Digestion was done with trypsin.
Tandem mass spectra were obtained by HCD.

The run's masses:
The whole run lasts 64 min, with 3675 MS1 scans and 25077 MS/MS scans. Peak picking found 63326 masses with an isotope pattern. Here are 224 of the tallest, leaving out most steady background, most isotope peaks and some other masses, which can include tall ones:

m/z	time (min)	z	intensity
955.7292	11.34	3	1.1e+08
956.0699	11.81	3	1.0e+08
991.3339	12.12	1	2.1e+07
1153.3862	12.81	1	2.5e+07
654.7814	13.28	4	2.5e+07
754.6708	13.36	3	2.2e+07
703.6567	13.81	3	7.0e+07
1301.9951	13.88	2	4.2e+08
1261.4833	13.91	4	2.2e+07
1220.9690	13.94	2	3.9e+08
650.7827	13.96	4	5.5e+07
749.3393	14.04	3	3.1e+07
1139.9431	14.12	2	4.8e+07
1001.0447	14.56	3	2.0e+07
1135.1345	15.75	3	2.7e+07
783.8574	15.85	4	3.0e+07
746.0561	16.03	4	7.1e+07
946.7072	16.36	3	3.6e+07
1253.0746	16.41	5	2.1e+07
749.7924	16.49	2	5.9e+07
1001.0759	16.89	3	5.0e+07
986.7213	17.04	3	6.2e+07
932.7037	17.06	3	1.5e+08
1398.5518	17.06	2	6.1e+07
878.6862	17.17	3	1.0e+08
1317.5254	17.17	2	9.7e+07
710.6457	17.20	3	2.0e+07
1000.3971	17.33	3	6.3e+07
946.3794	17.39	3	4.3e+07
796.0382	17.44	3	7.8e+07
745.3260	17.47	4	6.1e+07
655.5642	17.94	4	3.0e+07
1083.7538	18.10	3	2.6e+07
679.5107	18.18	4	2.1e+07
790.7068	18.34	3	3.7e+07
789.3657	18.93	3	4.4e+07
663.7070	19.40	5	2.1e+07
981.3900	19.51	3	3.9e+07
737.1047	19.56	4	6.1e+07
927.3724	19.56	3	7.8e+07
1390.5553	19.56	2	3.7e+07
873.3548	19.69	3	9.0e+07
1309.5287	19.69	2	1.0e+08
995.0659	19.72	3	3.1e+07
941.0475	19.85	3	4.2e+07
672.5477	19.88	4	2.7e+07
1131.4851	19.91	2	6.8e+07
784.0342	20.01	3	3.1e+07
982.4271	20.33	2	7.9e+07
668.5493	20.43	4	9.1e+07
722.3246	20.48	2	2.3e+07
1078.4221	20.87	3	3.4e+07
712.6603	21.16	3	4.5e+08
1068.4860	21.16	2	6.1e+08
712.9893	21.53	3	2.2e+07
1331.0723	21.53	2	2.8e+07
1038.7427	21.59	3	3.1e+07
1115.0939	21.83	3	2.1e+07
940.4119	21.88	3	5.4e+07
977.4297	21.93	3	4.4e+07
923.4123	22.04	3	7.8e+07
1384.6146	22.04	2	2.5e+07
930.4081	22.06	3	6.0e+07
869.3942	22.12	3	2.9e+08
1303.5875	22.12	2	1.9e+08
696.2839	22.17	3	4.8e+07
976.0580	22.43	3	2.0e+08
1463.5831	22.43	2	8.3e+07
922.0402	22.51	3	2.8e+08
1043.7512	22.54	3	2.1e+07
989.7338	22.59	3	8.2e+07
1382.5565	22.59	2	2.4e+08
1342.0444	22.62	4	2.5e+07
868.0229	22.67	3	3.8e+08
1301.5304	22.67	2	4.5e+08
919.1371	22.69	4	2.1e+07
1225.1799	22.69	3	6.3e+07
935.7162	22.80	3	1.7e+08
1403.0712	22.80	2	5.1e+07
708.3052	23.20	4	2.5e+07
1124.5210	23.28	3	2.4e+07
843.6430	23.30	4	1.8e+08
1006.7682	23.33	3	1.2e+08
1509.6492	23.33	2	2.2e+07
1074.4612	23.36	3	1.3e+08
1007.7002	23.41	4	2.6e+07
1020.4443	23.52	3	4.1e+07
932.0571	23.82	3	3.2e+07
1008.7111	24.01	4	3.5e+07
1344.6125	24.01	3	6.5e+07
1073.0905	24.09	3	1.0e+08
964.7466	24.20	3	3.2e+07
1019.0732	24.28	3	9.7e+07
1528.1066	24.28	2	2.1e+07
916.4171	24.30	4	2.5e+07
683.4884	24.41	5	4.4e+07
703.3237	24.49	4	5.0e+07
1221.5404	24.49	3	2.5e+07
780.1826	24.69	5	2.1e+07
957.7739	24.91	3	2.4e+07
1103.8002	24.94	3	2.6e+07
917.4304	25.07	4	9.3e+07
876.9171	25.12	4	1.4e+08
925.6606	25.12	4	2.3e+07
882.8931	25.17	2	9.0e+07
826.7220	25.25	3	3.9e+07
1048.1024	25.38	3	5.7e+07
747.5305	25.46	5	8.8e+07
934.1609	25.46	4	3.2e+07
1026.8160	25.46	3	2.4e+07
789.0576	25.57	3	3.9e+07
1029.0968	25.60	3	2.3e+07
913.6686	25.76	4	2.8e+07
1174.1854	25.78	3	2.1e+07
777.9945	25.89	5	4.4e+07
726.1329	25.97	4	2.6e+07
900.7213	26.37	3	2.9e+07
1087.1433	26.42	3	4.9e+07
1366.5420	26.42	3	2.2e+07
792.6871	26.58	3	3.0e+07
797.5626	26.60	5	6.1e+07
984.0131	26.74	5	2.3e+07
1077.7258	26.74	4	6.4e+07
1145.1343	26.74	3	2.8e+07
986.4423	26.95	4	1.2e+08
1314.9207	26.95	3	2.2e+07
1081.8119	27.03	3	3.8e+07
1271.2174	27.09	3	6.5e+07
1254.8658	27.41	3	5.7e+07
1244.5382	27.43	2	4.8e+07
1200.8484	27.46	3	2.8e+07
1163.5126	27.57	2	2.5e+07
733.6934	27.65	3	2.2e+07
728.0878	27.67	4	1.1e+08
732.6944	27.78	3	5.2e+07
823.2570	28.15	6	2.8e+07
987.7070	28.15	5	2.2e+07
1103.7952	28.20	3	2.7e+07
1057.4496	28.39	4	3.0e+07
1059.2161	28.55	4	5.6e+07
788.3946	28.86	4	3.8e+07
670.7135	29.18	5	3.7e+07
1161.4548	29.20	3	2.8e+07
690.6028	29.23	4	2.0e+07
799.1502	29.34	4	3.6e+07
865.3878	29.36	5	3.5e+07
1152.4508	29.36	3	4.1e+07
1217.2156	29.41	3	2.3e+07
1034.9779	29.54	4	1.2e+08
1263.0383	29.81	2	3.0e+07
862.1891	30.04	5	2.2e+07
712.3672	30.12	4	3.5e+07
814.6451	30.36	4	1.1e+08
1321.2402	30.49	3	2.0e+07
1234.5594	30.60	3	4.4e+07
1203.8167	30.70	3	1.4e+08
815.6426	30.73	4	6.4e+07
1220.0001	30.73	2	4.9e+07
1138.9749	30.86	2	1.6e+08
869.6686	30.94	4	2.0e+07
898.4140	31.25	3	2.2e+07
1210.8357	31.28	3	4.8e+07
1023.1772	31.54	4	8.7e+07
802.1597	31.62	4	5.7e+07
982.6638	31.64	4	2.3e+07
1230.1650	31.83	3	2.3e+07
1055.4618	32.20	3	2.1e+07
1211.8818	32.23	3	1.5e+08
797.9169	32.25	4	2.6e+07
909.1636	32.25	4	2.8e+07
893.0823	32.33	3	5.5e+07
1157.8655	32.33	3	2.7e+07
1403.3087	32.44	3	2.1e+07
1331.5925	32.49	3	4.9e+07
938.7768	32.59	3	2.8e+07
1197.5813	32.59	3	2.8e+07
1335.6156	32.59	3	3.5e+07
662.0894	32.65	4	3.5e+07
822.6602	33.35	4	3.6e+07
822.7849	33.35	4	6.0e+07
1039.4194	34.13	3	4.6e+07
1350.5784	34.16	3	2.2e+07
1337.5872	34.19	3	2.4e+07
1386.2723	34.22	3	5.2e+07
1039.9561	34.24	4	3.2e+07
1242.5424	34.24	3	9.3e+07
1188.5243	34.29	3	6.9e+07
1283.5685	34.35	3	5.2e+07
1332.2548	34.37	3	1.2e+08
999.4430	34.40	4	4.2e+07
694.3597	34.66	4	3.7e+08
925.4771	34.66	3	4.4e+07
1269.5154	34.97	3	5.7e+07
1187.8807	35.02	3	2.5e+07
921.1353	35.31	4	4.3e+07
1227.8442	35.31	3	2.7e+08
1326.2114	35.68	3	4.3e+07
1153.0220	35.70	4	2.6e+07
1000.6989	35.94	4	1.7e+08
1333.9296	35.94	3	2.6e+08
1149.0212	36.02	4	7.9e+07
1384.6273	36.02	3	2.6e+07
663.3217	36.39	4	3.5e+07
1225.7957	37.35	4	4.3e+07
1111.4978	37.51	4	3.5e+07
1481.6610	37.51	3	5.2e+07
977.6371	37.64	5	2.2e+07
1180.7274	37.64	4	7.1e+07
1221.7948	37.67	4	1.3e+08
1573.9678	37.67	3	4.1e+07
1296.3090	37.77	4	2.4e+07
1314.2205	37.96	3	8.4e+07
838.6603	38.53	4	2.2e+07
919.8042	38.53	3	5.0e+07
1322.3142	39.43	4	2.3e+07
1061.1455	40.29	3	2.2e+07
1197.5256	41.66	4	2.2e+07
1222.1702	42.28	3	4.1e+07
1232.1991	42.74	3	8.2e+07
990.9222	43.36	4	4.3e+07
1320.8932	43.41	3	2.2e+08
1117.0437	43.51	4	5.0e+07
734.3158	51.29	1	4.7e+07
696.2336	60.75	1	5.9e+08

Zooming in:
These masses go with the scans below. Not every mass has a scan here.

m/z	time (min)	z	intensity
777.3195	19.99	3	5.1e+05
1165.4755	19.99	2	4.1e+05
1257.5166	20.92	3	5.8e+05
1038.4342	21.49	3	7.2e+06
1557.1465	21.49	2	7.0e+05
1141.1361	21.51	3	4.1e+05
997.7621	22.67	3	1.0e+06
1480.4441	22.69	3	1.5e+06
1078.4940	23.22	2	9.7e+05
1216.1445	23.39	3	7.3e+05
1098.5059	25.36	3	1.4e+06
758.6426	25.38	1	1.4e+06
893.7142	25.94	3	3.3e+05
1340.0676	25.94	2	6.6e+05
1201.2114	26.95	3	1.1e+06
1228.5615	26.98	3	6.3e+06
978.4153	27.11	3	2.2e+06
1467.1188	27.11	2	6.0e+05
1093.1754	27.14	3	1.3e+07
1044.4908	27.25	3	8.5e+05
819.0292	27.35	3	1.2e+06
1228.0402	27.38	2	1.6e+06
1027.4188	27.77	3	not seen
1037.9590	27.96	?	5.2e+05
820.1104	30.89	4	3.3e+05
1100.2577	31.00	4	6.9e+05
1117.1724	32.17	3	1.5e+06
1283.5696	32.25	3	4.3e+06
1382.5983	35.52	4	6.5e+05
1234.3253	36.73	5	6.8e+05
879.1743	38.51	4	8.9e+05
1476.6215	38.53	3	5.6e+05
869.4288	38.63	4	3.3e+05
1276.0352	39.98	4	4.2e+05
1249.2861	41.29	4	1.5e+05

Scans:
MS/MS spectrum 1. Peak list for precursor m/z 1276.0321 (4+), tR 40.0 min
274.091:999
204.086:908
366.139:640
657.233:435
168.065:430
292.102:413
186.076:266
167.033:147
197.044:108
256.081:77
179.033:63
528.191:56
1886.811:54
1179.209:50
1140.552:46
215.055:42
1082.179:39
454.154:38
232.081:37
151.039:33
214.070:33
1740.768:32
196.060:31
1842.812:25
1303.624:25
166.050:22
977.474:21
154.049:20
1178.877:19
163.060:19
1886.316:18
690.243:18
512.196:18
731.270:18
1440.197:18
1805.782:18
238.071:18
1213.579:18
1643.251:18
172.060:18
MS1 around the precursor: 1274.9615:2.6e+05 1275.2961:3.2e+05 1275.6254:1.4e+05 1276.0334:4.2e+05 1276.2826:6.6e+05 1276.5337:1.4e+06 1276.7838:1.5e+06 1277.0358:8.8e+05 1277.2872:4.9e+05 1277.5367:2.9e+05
Identified fragments: none
Interpretation: none found

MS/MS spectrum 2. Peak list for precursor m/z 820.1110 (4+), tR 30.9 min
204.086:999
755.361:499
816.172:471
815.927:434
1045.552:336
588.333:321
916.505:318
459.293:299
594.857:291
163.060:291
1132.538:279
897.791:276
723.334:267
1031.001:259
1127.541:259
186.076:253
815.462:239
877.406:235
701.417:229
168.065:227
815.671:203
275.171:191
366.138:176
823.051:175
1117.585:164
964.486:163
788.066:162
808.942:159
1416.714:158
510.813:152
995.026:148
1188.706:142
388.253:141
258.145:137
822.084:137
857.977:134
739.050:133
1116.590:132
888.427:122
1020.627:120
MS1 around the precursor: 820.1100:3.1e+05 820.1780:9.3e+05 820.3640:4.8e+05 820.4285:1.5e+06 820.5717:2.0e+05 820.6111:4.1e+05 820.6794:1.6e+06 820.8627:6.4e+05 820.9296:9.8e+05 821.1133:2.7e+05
Identified fragments: none
Interpretation: not identified

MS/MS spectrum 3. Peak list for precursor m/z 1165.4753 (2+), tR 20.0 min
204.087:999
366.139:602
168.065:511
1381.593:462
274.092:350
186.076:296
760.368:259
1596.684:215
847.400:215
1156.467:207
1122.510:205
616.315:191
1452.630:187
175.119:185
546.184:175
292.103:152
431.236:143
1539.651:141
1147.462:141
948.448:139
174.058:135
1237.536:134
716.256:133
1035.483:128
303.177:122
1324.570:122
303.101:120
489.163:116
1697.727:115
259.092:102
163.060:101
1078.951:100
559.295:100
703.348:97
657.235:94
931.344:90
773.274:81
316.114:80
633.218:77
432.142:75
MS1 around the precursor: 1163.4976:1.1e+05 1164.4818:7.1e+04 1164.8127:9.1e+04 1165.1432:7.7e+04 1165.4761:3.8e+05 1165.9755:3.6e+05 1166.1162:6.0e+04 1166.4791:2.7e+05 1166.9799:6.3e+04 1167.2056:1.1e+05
Identified fragments: 175.119 [y1+], 303.177 [y2+], 431.236 [y3+], 559.295 [y5+], 616.315 [y6+], 703.348 [y7+], 760.368 [y8+], 847.400 [y9+], 948.448 [y10+], 1035.483 [y11+], 1122.510 [y12+], 1237.536 [y13+], 1324.570 [y14+], 1381.593 [y15+], 1452.630 [y16+], 1539.651 [y17+], 1596.684 [y18+], 1697.727 [y19+], 1078.951 [y24++], 174.058 [b1+], 303.101 [b2+], 432.142 [b3+], 489.163 [b4+], 546.184 [b5+], 633.218 [b6+], 716.256 [b7-H2O+], 773.274 [b8-H2O+], 931.344 [b10-H2O+], 1156.467 [parent-H2O++], 259.092 [internal EE], 316.114 [internal EEG]
Interpretation: [Acetyl]-MEEGGSTGSAGSDSSTSGSGGAQQR (99%)

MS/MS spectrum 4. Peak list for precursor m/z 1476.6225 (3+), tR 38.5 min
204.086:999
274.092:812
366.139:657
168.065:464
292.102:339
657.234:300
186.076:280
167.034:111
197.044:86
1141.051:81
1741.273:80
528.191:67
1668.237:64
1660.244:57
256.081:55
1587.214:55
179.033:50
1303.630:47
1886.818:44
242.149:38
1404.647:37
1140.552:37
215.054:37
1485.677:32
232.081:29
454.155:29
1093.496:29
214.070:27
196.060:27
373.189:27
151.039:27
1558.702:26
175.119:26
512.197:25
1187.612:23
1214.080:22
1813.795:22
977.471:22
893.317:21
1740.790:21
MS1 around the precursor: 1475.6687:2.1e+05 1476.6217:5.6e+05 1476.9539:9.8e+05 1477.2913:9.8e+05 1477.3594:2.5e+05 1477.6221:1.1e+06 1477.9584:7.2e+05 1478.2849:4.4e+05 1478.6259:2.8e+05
Identified fragments: none
Interpretation: no peptide assigned

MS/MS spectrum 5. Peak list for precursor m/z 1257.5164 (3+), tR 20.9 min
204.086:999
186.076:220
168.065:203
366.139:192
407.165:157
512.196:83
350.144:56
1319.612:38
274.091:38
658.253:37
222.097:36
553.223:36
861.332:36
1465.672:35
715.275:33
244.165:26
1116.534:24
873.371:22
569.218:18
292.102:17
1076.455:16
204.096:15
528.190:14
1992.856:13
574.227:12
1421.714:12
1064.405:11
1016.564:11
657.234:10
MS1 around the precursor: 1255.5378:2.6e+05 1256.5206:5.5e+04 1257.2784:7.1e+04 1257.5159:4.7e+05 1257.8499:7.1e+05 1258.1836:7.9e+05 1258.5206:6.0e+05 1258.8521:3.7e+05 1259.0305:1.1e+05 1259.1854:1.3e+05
Identified fragments: 244.165 [y2+], 574.227 [b5+], 873.371 [b8+], 168.065 [ox HexNAc-2H2O], 186.076 [ox HexNAc-H2O], 204.086 [ox HexNAc], 274.091 [ox NeuAc-H2O], 292.102 [ox NeuAc], 366.139 [ox HexHexNAc], 512.196 [ox HexHexNAcFuc], 528.190 [ox Hex2HexNAc], 657.234 [ox HexHexNAcNeuAc], 1116.534 [Y0+], 1319.612 [Y1+], 1465.672 [Y1+Fuc+]
Interpretation: NEC[Carbamidomethyl]GILADPK plus an N-glycan near 2653 Da; its composition is open, taking the precursor as the M+1 isotope peak (90%)

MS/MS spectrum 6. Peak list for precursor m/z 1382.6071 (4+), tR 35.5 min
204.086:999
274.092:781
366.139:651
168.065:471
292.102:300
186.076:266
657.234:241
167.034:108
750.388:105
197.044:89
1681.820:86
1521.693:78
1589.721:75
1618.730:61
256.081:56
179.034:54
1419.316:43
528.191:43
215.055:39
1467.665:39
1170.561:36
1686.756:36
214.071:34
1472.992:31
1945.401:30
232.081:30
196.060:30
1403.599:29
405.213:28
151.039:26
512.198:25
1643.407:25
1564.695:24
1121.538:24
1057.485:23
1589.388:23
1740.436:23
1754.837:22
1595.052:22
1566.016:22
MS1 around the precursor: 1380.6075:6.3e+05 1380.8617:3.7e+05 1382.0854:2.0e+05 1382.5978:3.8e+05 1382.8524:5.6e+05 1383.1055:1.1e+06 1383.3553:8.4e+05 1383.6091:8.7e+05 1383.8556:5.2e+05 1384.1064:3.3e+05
Identified fragments: none
Interpretation: no reliable match

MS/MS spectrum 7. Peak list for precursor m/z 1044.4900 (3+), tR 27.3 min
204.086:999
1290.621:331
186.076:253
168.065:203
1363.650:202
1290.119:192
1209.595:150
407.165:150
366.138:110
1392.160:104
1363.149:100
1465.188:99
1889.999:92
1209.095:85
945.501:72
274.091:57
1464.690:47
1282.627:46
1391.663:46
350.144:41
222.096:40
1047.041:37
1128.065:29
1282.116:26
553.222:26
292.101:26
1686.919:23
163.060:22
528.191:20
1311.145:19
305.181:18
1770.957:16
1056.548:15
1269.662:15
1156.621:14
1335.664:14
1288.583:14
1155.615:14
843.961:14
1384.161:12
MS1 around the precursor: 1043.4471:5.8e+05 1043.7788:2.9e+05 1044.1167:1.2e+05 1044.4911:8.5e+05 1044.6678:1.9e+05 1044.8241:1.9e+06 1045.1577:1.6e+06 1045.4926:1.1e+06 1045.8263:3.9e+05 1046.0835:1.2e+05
Identified fragments: 305.181 [y3+], 1056.548 [b10+], 1155.615 [b11+], 1269.662 [b12+], 168.065 [ox HexNAc-2H2O], 186.076 [ox HexNAc-H2O], 204.086 [ox HexNAc], 366.138 [ox HexHexNAc], 528.191 [ox Hex2HexNAc], 843.961 [Y0++], 945.501 [Y1++], 1047.041 [Y2++], 1128.065 [Y3++], 1209.095 [Y4++], 1290.119 [Y5++], 1686.919 [Y0+], 1889.999 [Y1+], 1156.621 [b11+ isotope], 1209.595 [Y4++ isotope], 1290.621 [Y5++ isotope]
Interpretation: VTVRPGESVMVNISAK, glycosylated (about 1445 Da of glycan, composition uncertain) (90%)

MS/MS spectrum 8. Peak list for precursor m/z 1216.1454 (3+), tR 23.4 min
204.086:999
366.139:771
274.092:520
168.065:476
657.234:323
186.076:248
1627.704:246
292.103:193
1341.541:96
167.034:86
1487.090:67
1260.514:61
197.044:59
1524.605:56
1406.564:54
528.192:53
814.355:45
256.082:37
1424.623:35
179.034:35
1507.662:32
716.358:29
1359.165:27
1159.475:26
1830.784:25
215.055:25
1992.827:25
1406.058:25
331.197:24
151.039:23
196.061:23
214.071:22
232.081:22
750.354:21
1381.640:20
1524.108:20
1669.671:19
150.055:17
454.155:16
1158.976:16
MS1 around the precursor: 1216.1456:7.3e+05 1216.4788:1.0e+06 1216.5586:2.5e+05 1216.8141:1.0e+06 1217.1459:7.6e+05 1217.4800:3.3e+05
Identified fragments: none
Interpretation: no peptide assigned

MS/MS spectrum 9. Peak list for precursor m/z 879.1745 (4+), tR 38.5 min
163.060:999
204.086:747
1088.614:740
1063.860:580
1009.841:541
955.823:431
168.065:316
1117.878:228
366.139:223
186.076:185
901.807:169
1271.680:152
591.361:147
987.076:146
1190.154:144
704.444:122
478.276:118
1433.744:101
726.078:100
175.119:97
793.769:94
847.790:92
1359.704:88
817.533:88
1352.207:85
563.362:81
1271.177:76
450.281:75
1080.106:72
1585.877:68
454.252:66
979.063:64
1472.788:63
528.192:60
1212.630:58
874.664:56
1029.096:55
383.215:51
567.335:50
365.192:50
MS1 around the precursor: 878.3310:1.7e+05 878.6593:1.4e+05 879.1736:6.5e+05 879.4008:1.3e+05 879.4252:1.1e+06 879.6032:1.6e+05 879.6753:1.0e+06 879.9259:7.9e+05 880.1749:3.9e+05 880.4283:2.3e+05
Identified fragments: 175.119 [y1+], 383.215 [y3+], 454.252 [y4+], 567.335 [y5+], 478.276 [b4+], 591.361 [b5+], 704.444 [b6+], 817.533 [b7+], 450.281 [a4+], 563.362 [a5+], 168.065 [ox HexNAc-2H2O], 186.076 [ox HexNAc-H2O], 204.086 [ox HexNAc], 366.139 [ox HexHexNAc], 528.192 [ox Hex2HexNAc], 726.078 [Y1+++], 793.769 [Y2+++], 847.790 [Y3+++], 901.807 [Y4+++], 955.823 [Y5+++], 987.076 [Y0++], 1088.614 [Y1++], 1190.154 [Y2++], 1271.177 [Y3++], 1352.207 [Y4++], 365.192 [internal LNH], 1271.680 [Y3++ isotope]
Interpretation: ILNHLLLFVN[Glycan:HexNAc2Hex7]QTLAAHR (90%)

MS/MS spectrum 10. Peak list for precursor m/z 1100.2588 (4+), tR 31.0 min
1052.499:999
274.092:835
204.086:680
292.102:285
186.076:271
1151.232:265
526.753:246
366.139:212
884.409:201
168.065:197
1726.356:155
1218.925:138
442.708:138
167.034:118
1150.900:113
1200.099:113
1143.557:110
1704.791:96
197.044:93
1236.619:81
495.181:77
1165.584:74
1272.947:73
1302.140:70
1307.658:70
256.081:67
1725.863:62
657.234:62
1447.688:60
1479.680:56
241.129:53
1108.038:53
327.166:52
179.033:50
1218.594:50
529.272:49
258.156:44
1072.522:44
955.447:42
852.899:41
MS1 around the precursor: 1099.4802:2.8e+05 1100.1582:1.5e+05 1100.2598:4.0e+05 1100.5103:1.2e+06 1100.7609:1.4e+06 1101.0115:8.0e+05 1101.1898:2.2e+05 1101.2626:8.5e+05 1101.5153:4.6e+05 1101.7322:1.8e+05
Identified fragments: none
Interpretation: none found

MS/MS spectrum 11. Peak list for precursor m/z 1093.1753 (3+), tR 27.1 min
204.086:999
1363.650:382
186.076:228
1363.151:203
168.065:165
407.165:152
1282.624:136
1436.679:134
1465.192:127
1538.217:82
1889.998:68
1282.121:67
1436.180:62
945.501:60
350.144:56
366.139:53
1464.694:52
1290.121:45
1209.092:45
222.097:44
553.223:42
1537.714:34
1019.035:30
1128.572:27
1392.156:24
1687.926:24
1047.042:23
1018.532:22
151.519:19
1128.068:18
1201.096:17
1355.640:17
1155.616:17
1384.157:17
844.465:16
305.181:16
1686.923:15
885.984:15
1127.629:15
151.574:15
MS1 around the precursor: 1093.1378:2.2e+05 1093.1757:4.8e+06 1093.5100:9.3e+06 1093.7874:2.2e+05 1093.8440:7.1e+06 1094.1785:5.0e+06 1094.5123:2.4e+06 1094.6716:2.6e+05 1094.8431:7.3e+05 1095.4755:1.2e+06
Identified fragments: none
Interpretation: no reliable match

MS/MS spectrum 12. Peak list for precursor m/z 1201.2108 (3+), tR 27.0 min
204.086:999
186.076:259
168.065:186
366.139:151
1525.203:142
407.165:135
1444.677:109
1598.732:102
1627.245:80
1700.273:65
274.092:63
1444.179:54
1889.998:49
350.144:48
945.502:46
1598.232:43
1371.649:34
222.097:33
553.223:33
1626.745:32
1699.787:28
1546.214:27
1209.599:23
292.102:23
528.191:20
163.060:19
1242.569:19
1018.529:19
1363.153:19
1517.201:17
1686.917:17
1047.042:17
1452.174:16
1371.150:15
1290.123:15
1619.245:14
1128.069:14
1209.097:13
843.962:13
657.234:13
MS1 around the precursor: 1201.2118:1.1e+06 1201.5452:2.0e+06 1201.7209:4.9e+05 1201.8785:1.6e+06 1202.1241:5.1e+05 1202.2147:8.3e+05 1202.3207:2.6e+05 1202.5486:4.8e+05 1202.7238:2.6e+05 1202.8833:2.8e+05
Identified fragments: none
Interpretation: unidentified

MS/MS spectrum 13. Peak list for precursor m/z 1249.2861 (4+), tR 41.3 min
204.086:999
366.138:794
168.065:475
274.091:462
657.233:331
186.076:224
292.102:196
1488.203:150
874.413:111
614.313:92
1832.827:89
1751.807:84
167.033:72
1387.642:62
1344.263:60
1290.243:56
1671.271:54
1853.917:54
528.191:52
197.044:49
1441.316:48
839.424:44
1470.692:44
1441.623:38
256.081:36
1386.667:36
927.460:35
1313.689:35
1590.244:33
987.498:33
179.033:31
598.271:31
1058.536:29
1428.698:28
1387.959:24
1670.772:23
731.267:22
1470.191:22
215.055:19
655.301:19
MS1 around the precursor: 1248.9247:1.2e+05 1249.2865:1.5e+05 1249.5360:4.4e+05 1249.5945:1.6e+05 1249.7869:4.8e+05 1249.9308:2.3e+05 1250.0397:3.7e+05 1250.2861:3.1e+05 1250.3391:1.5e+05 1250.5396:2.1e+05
Identified fragments: 874.413 [y8+], 987.498 [y9+], 1058.536 [y10+], 1313.689 [y13+], 1853.917 [y18+], 927.460 [y18++], 1441.623 [b14-H2O+], 168.065 [ox HexNAc-2H2O], 186.076 [ox HexNAc-H2O], 204.086 [ox HexNAc], 274.091 [ox NeuAc-H2O], 292.102 [ox NeuAc], 366.138 [ox HexHexNAc], 528.191 [ox Hex2HexNAc], 657.233 [ox HexHexNAcNeuAc], 1386.667 [Y0++], 1488.203 [Y1++], 1670.772 [Y3++], 1751.807 [Y4++], 1832.827 [Y5++], 1671.271 [Y3++ isotope]
Interpretation: NISDGFDGIPDNVDAALALPAHSYSGR plus an N-glycan near 2222 Da; its composition is open (90%)

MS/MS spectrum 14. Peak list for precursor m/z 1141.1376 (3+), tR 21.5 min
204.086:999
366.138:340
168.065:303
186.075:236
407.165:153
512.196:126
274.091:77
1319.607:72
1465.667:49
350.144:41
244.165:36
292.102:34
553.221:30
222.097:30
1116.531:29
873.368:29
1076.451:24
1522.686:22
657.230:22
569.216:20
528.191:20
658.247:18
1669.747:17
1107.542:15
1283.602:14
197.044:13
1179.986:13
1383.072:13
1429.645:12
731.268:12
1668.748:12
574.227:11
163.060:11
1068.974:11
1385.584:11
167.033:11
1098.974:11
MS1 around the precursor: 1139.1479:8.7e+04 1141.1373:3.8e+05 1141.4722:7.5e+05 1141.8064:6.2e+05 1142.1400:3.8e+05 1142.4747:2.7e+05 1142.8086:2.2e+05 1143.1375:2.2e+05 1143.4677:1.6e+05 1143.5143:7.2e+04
Identified fragments: 244.165 [y2+], 574.227 [b5+], 873.368 [b8+], 168.065 [ox HexNAc-2H2O], 186.075 [ox HexNAc-H2O], 204.086 [ox HexNAc], 274.091 [ox NeuAc-H2O], 292.102 [ox NeuAc], 366.138 [ox HexHexNAc], 512.196 [ox HexHexNAcFuc], 528.191 [ox Hex2HexNAc], 657.230 [ox HexHexNAcNeuAc], 1116.531 [Y0+], 1319.607 [Y1+], 1465.667 [Y1+Fuc+], 1522.686 [Y2+], 1668.748 [Y2+Fuc+], 1669.747 [Y2+Fuc+ isotope]
Interpretation: N[Glycan:HexNAc6Hex4Fuc1NeuAc1]EC[Carbamidomethyl]GILADPK at M+1 (90%)

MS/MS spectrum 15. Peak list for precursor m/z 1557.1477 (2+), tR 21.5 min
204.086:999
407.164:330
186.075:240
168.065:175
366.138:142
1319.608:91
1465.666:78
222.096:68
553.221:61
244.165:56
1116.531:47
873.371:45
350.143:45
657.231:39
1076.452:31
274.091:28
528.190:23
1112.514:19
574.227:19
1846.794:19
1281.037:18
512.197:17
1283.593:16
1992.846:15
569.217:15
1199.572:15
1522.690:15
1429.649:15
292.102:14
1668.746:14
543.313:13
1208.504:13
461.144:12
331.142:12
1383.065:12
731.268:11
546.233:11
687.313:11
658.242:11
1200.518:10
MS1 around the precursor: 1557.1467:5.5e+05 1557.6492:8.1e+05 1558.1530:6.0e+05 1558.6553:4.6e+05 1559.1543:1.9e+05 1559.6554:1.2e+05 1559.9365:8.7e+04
Identified fragments: 244.165 [y2+], 543.313 [y5+], 461.144 [b4+], 574.227 [b5+], 687.313 [b6+], 873.371 [b8+], 546.233 [a5+], 168.065 [ox HexNAc-2H2O], 186.075 [ox HexNAc-H2O], 204.086 [ox HexNAc], 366.138 [ox HexHexNAc], 512.197 [ox HexHexNAcFuc], 528.190 [ox Hex2HexNAc], 1116.531 [Y0+], 1319.608 [Y1+], 1465.666 [Y1+Fuc+], 1522.690 [Y2+], 1668.746 [Y2+Fuc+], 1846.794 [Y4+], 331.142 [internal C[Carbamidomethyl]GI]
Interpretation: NEC[Carbamidomethyl]GILADPK, glycosylated (about 1997 Da of glycan, composition uncertain) (90%)

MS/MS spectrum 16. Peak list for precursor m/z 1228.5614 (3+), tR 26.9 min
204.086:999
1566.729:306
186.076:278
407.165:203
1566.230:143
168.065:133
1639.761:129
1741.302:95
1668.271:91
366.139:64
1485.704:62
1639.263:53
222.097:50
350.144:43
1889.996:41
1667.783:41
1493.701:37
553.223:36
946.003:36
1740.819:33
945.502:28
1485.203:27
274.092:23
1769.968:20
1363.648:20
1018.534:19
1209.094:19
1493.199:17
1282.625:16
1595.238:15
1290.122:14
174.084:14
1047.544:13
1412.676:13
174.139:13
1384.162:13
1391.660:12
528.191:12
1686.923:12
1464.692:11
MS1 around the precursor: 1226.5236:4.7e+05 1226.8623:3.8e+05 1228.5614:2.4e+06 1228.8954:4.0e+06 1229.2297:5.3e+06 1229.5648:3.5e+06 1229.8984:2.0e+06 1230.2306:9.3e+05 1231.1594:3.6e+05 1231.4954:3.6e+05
Identified fragments: none
Interpretation: no confident match

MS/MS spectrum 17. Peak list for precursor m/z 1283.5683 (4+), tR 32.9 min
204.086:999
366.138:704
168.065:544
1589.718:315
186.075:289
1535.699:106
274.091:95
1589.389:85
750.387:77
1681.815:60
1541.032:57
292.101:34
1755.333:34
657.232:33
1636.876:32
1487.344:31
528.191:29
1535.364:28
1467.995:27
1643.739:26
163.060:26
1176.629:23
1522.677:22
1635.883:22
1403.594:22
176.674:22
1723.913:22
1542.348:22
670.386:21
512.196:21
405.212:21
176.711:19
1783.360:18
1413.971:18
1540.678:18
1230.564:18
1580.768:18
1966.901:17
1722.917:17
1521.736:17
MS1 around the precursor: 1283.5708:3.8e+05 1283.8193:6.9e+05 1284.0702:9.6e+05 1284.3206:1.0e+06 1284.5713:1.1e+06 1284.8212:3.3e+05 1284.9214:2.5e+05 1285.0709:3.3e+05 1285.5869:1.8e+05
Identified fragments: none
Interpretation: none found

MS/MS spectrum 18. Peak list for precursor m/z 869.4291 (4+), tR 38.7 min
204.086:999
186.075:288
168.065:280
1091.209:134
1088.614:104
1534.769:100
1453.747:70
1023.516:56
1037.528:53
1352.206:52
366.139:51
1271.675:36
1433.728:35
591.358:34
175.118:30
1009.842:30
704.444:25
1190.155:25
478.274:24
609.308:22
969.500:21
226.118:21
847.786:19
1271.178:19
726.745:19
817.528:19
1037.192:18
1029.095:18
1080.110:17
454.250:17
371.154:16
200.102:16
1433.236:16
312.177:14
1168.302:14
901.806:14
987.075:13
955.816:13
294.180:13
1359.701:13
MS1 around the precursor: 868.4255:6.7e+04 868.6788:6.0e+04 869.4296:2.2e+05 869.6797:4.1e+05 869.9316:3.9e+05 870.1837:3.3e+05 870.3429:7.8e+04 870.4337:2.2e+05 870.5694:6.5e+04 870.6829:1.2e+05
Identified fragments: 175.118 [y1+], 312.177 [y2+], 454.250 [y4+], 478.274 [b4+], 591.358 [b5+], 704.444 [b6+], 817.528 [b7+], 168.065 [ox HexNAc-2H2O], 186.075 [ox HexNAc-H2O], 204.086 [ox HexNAc], 366.139 [ox HexHexNAc], 847.786 [Y3+++], 901.806 [Y4+++], 955.816 [Y5+++], 987.075 [Y0++], 1088.614 [Y1++], 1190.155 [Y2++], 1271.178 [Y3++], 1352.206 [Y4++], 1433.236 [Y5++], 1271.675 [Y3++ isotope], 1433.728 [Y5++ isotope]
Interpretation: ILNHLLLFVN[Glycan:HexNAc5Hex3]QTLAAHR (90%)

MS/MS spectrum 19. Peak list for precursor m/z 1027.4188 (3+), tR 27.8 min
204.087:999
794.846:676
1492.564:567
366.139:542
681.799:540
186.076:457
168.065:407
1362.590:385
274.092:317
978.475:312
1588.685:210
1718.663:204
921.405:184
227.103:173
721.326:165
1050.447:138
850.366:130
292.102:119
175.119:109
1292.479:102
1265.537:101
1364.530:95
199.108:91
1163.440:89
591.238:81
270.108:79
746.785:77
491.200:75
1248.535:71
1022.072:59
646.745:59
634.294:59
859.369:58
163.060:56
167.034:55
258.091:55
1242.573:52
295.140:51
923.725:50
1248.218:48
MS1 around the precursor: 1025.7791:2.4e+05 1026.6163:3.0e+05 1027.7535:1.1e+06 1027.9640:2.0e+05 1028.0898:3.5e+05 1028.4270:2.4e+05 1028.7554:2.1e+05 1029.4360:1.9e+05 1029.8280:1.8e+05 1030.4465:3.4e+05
Identified fragments: 175.119 [y1+], 634.294 [y5+], 721.326 [y6+], 850.366 [y7+], 921.405 [y8+], 1050.447 [y9+], 1265.537 [y11+], 1362.590 [y12+], 681.799 [y12++], 1588.685 [y14+], 794.846 [y14++], 859.369 [y15++], 258.091 [b2+], 1163.440 [b11+], 1292.479 [b12+], 646.745 [b12++], 1492.564 [b14+], 746.785 [b14++], 1718.663 [b16+], 199.108 [internal EP-CO], 227.103 [internal EP], 270.108 [internal PGD]
Interpretation: C[Carbamidomethyl]PAPGDTQ[Ammonia-loss]HSEEAEPEPSQEAESGSWER (35%) / something unlisted (65%)

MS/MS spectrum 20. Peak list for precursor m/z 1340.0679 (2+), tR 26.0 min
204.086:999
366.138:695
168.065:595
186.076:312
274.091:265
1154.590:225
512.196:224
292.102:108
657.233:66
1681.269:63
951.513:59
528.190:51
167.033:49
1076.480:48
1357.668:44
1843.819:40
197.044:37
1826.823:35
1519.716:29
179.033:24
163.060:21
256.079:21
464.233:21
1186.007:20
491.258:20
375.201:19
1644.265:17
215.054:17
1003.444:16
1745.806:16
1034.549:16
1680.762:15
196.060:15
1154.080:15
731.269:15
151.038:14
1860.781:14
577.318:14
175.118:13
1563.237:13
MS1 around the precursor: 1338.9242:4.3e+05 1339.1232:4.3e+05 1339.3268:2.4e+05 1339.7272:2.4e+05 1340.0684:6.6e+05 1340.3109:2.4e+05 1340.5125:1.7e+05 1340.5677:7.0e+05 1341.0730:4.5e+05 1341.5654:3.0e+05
Identified fragments: 464.233 [y4+], 577.318 [y5+], 375.201 [b3+], 168.065 [ox HexNAc-2H2O], 186.076 [ox HexNAc-H2O], 204.086 [ox HexNAc], 366.138 [ox HexHexNAc], 512.196 [ox HexHexNAcFuc], 528.190 [ox Hex2HexNAc], 951.513 [Y0+], 1154.590 [Y1+], 1357.668 [Y2+], 1519.716 [Y3+], 1843.819 [Y5+]
Interpretation: FLNLTSEK carrying about 1728 Da of N-glycan of unsettled composition (90%)

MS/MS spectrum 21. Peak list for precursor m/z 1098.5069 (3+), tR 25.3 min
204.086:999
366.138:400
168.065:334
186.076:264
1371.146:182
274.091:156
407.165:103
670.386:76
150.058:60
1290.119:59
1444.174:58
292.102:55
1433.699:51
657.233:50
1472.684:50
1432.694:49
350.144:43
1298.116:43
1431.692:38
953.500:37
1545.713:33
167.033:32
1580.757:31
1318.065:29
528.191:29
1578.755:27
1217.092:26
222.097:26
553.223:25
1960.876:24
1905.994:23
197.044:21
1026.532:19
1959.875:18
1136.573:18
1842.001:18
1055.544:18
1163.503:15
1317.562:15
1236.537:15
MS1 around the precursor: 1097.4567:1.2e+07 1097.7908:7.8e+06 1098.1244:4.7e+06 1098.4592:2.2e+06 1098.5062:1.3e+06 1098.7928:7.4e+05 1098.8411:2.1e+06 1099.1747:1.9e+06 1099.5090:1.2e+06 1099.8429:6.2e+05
Identified fragments: none
Interpretation: unknown

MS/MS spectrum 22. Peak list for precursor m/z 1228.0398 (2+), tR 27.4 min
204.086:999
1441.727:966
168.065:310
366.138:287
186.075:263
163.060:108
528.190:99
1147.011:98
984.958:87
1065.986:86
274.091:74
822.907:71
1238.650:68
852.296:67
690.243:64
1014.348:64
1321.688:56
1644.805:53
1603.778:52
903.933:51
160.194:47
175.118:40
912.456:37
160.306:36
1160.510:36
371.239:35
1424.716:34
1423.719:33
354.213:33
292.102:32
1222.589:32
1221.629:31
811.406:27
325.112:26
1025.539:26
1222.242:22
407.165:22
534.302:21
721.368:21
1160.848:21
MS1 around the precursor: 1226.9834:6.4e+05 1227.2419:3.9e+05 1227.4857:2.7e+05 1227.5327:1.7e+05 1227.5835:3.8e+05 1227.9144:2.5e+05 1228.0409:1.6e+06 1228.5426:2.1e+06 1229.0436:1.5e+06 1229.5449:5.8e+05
Identified fragments: 175.118 [y1+], 371.239 [y3+], 534.302 [y4+], 811.406 [y6+], 912.456 [y7+], 1025.539 [y8+], 354.213 [y3-NH3+], 168.065 [ox HexNAc-2H2O], 186.075 [ox HexNAc-H2O], 204.086 [ox HexNAc], 366.138 [ox HexHexNAc], 528.190 [ox Hex2HexNAc], 721.368 [Y1++], 822.907 [Y2++], 903.933 [Y3++], 984.958 [Y4++], 1065.986 [Y5++], 1238.650 [Y0+], 1441.727 [Y1+], 1644.805 [Y2+]
Interpretation: VNITYNYPVR, glycosylated (about 1216 Da of glycan, composition uncertain) (90%)

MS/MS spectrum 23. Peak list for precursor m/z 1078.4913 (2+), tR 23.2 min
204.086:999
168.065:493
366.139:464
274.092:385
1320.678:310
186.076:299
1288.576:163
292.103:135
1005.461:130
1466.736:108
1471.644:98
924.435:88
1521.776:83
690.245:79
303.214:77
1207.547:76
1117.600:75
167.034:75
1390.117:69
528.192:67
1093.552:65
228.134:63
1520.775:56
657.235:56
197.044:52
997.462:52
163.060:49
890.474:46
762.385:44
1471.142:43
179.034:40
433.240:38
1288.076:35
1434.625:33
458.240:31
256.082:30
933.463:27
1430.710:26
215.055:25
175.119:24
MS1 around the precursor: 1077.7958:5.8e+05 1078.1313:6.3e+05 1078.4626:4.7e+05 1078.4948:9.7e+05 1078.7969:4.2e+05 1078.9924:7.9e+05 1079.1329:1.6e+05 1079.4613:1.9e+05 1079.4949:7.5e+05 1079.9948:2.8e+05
Identified fragments: 433.240 [y4+], 890.474 [y8+], 228.134 [b2+], 168.065 [ox HexNAc-2H2O], 186.076 [ox HexNAc-H2O], 204.086 [ox HexNAc], 366.139 [ox HexHexNAc], 528.192 [ox Hex2HexNAc], 762.385 [Y2++], 924.435 [Y4++], 1005.461 [Y5++], 1117.600 [Y0+], 1320.678 [Y1+], 1466.736 [Y1+Fuc+], 458.240 [internal PFNV]
Interpretation: VQPFNVTQGK plus an N-glycan near 1038 Da; its composition is open (90%)

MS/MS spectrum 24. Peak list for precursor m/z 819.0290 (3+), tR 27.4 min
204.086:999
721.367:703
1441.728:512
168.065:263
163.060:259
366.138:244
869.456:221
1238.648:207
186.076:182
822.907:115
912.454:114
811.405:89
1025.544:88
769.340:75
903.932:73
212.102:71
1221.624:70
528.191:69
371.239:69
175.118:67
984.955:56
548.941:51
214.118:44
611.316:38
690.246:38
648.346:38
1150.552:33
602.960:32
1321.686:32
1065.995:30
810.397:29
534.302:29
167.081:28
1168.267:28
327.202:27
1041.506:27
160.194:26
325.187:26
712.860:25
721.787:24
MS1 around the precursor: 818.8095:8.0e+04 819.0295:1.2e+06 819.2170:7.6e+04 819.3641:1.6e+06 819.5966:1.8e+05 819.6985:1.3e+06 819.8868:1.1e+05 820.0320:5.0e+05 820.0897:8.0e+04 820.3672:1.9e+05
Identified fragments: 175.118 [y1+], 371.239 [y3+], 534.302 [y4+], 648.346 [y5+], 811.405 [y6+], 912.454 [y7+], 1025.544 [y8+], 214.118 [b2+], 327.202 [b3+], 168.065 [ox HexNAc-2H2O], 186.076 [ox HexNAc-H2O], 204.086 [ox HexNAc], 366.138 [ox HexHexNAc], 528.191 [ox Hex2HexNAc], 548.941 [Y2+++], 602.960 [Y3+++], 721.367 [Y1++], 822.907 [Y2++], 903.932 [Y3++], 984.955 [Y4++], 1065.995 [Y5++], 1238.648 [Y0+], 1441.728 [Y1+]
Interpretation: VNITYNYPVR with an N-glycan of about 1216 Da, composition not settled (90%)

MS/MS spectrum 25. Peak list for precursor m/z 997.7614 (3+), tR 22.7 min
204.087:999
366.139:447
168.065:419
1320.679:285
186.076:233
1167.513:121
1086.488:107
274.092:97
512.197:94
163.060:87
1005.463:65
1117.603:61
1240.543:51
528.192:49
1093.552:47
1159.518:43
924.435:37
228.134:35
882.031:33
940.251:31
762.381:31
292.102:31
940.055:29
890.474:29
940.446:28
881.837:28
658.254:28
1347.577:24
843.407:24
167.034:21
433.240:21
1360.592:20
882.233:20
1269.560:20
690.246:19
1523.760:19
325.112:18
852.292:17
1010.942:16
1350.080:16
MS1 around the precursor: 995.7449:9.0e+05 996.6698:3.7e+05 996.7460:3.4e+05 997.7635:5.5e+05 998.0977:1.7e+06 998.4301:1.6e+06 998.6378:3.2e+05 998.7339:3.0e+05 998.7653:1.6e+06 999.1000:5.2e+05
Identified fragments: 433.240 [y4+], 890.474 [y8+], 228.134 [b2+], 168.065 [ox HexNAc-2H2O], 186.076 [ox HexNAc-H2O], 204.087 [ox HexNAc], 366.139 [ox HexHexNAc], 512.197 [ox HexHexNAcFuc], 528.192 [ox Hex2HexNAc], 762.381 [Y2++], 843.407 [Y3++], 924.435 [Y4++], 1005.463 [Y5++], 1117.603 [Y0+], 1320.679 [Y1+], 1523.760 [Y2+]
Interpretation: VQPFNVTQGK plus an N-glycan near 1874 Da; its composition is open (90%)

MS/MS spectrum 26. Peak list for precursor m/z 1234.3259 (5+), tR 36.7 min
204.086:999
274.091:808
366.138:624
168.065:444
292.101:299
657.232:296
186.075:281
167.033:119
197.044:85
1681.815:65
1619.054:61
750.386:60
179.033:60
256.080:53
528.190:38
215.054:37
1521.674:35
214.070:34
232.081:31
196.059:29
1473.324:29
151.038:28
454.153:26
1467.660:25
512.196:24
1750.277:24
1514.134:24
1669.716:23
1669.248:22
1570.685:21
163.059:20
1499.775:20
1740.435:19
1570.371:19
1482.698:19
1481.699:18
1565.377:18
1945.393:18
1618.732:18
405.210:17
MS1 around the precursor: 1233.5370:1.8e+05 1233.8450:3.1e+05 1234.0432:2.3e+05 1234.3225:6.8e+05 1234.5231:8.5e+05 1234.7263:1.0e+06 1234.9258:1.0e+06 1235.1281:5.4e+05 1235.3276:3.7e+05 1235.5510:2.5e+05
Identified fragments: none
Interpretation: no confident match

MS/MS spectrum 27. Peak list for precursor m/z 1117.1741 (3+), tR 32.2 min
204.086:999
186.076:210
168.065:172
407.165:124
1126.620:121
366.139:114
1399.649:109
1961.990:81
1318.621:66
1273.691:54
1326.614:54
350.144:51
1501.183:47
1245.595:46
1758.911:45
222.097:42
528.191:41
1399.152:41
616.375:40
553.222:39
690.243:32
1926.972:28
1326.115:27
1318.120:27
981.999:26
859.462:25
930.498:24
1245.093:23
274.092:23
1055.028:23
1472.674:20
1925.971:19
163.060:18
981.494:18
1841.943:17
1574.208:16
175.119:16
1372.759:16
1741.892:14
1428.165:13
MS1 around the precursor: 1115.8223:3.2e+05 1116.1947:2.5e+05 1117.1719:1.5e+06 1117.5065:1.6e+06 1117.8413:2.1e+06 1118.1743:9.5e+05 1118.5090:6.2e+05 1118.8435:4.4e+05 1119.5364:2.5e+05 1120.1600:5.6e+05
Identified fragments: 175.119 [y1+], 616.375 [y5+], 859.462 [y8+], 930.498 [y9+], 1126.620 [y11+], 1273.691 [y12+], 1372.759 [y13+], 168.065 [ox HexNAc-2H2O], 186.076 [ox HexNAc-H2O], 204.086 [ox HexNAc], 366.139 [ox HexHexNAc], 528.191 [ox Hex2HexNAc], 981.494 [Y1++], 1245.093 [Y4++], 1326.115 [Y5++], 1758.911 [Y0+], 1961.990 [Y1+], 981.999 [Y1++ isotope], 1245.595 [Y4++ isotope], 1326.614 [Y5++ isotope]
Interpretation: NGSGAVFPVAGADVQTLR with an N-glycan of about 1591 Da, composition not settled (90%)

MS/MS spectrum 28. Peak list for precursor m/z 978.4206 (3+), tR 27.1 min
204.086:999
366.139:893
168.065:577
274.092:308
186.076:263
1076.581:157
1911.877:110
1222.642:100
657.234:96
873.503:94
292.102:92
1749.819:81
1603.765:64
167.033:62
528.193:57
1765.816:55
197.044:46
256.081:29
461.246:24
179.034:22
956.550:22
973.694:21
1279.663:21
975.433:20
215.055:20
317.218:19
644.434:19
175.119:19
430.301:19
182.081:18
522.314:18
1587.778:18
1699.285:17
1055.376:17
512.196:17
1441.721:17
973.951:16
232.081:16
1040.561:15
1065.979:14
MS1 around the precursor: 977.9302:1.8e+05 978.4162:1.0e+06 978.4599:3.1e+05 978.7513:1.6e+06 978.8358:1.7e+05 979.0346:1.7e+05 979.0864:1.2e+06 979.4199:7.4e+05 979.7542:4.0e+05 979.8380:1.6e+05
Identified fragments: 317.218 [y3+], 430.301 [y4+], 644.434 [y6+], 168.065 [ox HexNAc-2H2O], 186.076 [ox HexNAc-H2O], 204.086 [ox HexNAc], 274.092 [ox NeuAc-H2O], 292.102 [ox NeuAc], 366.139 [ox HexHexNAc], 512.196 [ox HexHexNAcFuc], 528.193 [ox Hex2HexNAc], 657.234 [ox HexHexNAcNeuAc], 873.503 [Y0+], 1076.581 [Y1+], 1222.642 [Y1+Fuc+], 1279.663 [Y2+], 1441.721 [Y3+], 1603.765 [Y4+], 1765.816 [Y5+]
Interpretation: N[Glycan:HexNAc4Hex5Fuc1NeuAc1]DTLLGIK (90%)

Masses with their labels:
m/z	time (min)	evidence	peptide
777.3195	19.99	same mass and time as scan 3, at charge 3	[Acetyl]-MEEGGSTGSAGSDSSTSGSGGAQQR
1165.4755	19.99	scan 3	[Acetyl]-MEEGGSTGSAGSDSSTSGSGGAQQR
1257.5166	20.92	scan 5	NEC[Carbamidomethyl]GILADPK with an N-glycan of about 2653 Da, composition not settled, taking the precursor as the M+1 isotope peak
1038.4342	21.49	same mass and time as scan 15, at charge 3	NEC[Carbamidomethyl]GILADPK plus an N-glycan near 1997 Da; its composition is open
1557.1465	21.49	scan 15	NEC[Carbamidomethyl]GILADPK plus an N-glycan near 1997 Da; its composition is open
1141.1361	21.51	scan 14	N[Glycan:HexNAc6Hex4Fuc1NeuAc1]EC[Carbamidomethyl]GILADPK at M+1
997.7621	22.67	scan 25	VQPFNVTQGK carrying about 1874 Da of N-glycan of unsettled composition
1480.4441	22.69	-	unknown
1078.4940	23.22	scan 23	VQPFNVTQGK carrying about 1038 Da of N-glycan of unsettled composition
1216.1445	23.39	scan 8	unknown
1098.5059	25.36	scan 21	unknown
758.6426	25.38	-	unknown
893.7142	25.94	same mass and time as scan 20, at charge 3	FLNLTSEK carrying about 1728 Da of N-glycan of unsettled composition
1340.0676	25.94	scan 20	FLNLTSEK, glycosylated (about 1728 Da of glycan, composition uncertain)
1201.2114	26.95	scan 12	unknown
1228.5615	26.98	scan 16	unknown
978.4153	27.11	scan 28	N[Glycan:HexNAc4Hex5Fuc1NeuAc1]DTLLGIK
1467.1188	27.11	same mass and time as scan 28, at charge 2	N[Glycan:HexNAc4Hex5Fuc1NeuAc1]DTLLGIK
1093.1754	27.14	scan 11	unknown
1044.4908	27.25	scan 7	VTVRPGESVMVNISAK, glycosylated (about 1445 Da of glycan, composition uncertain)
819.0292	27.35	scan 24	VNITYNYPVR carrying about 1216 Da of N-glycan of unsettled composition
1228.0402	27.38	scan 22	VNITYNYPVR plus an N-glycan near 1216 Da; its composition is open
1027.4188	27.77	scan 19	C[Carbamidomethyl]PAPGDTQ[Ammonia-loss]HSEEAEPEPSQEAESGSWER (only a guess)
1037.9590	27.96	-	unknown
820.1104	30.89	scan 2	unknown
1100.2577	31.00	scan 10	unknown
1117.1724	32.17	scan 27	NGSGAVFPVAGADVQTLR with an N-glycan of about 1591 Da, composition not settled
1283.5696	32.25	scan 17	unknown
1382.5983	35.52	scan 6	unknown
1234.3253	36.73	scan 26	unknown
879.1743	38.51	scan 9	ILNHLLLFVN[Glycan:HexNAc2Hex7]QTLAAHR
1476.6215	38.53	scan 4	unknown
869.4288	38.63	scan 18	ILNHLLLFVN[Glycan:HexNAc5Hex3]QTLAAHR
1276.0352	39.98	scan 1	unknown
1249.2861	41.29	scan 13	NISDGFDGIPDNVDAALALPAHSYSGR plus an N-glycan near 2222 Da; its composition is open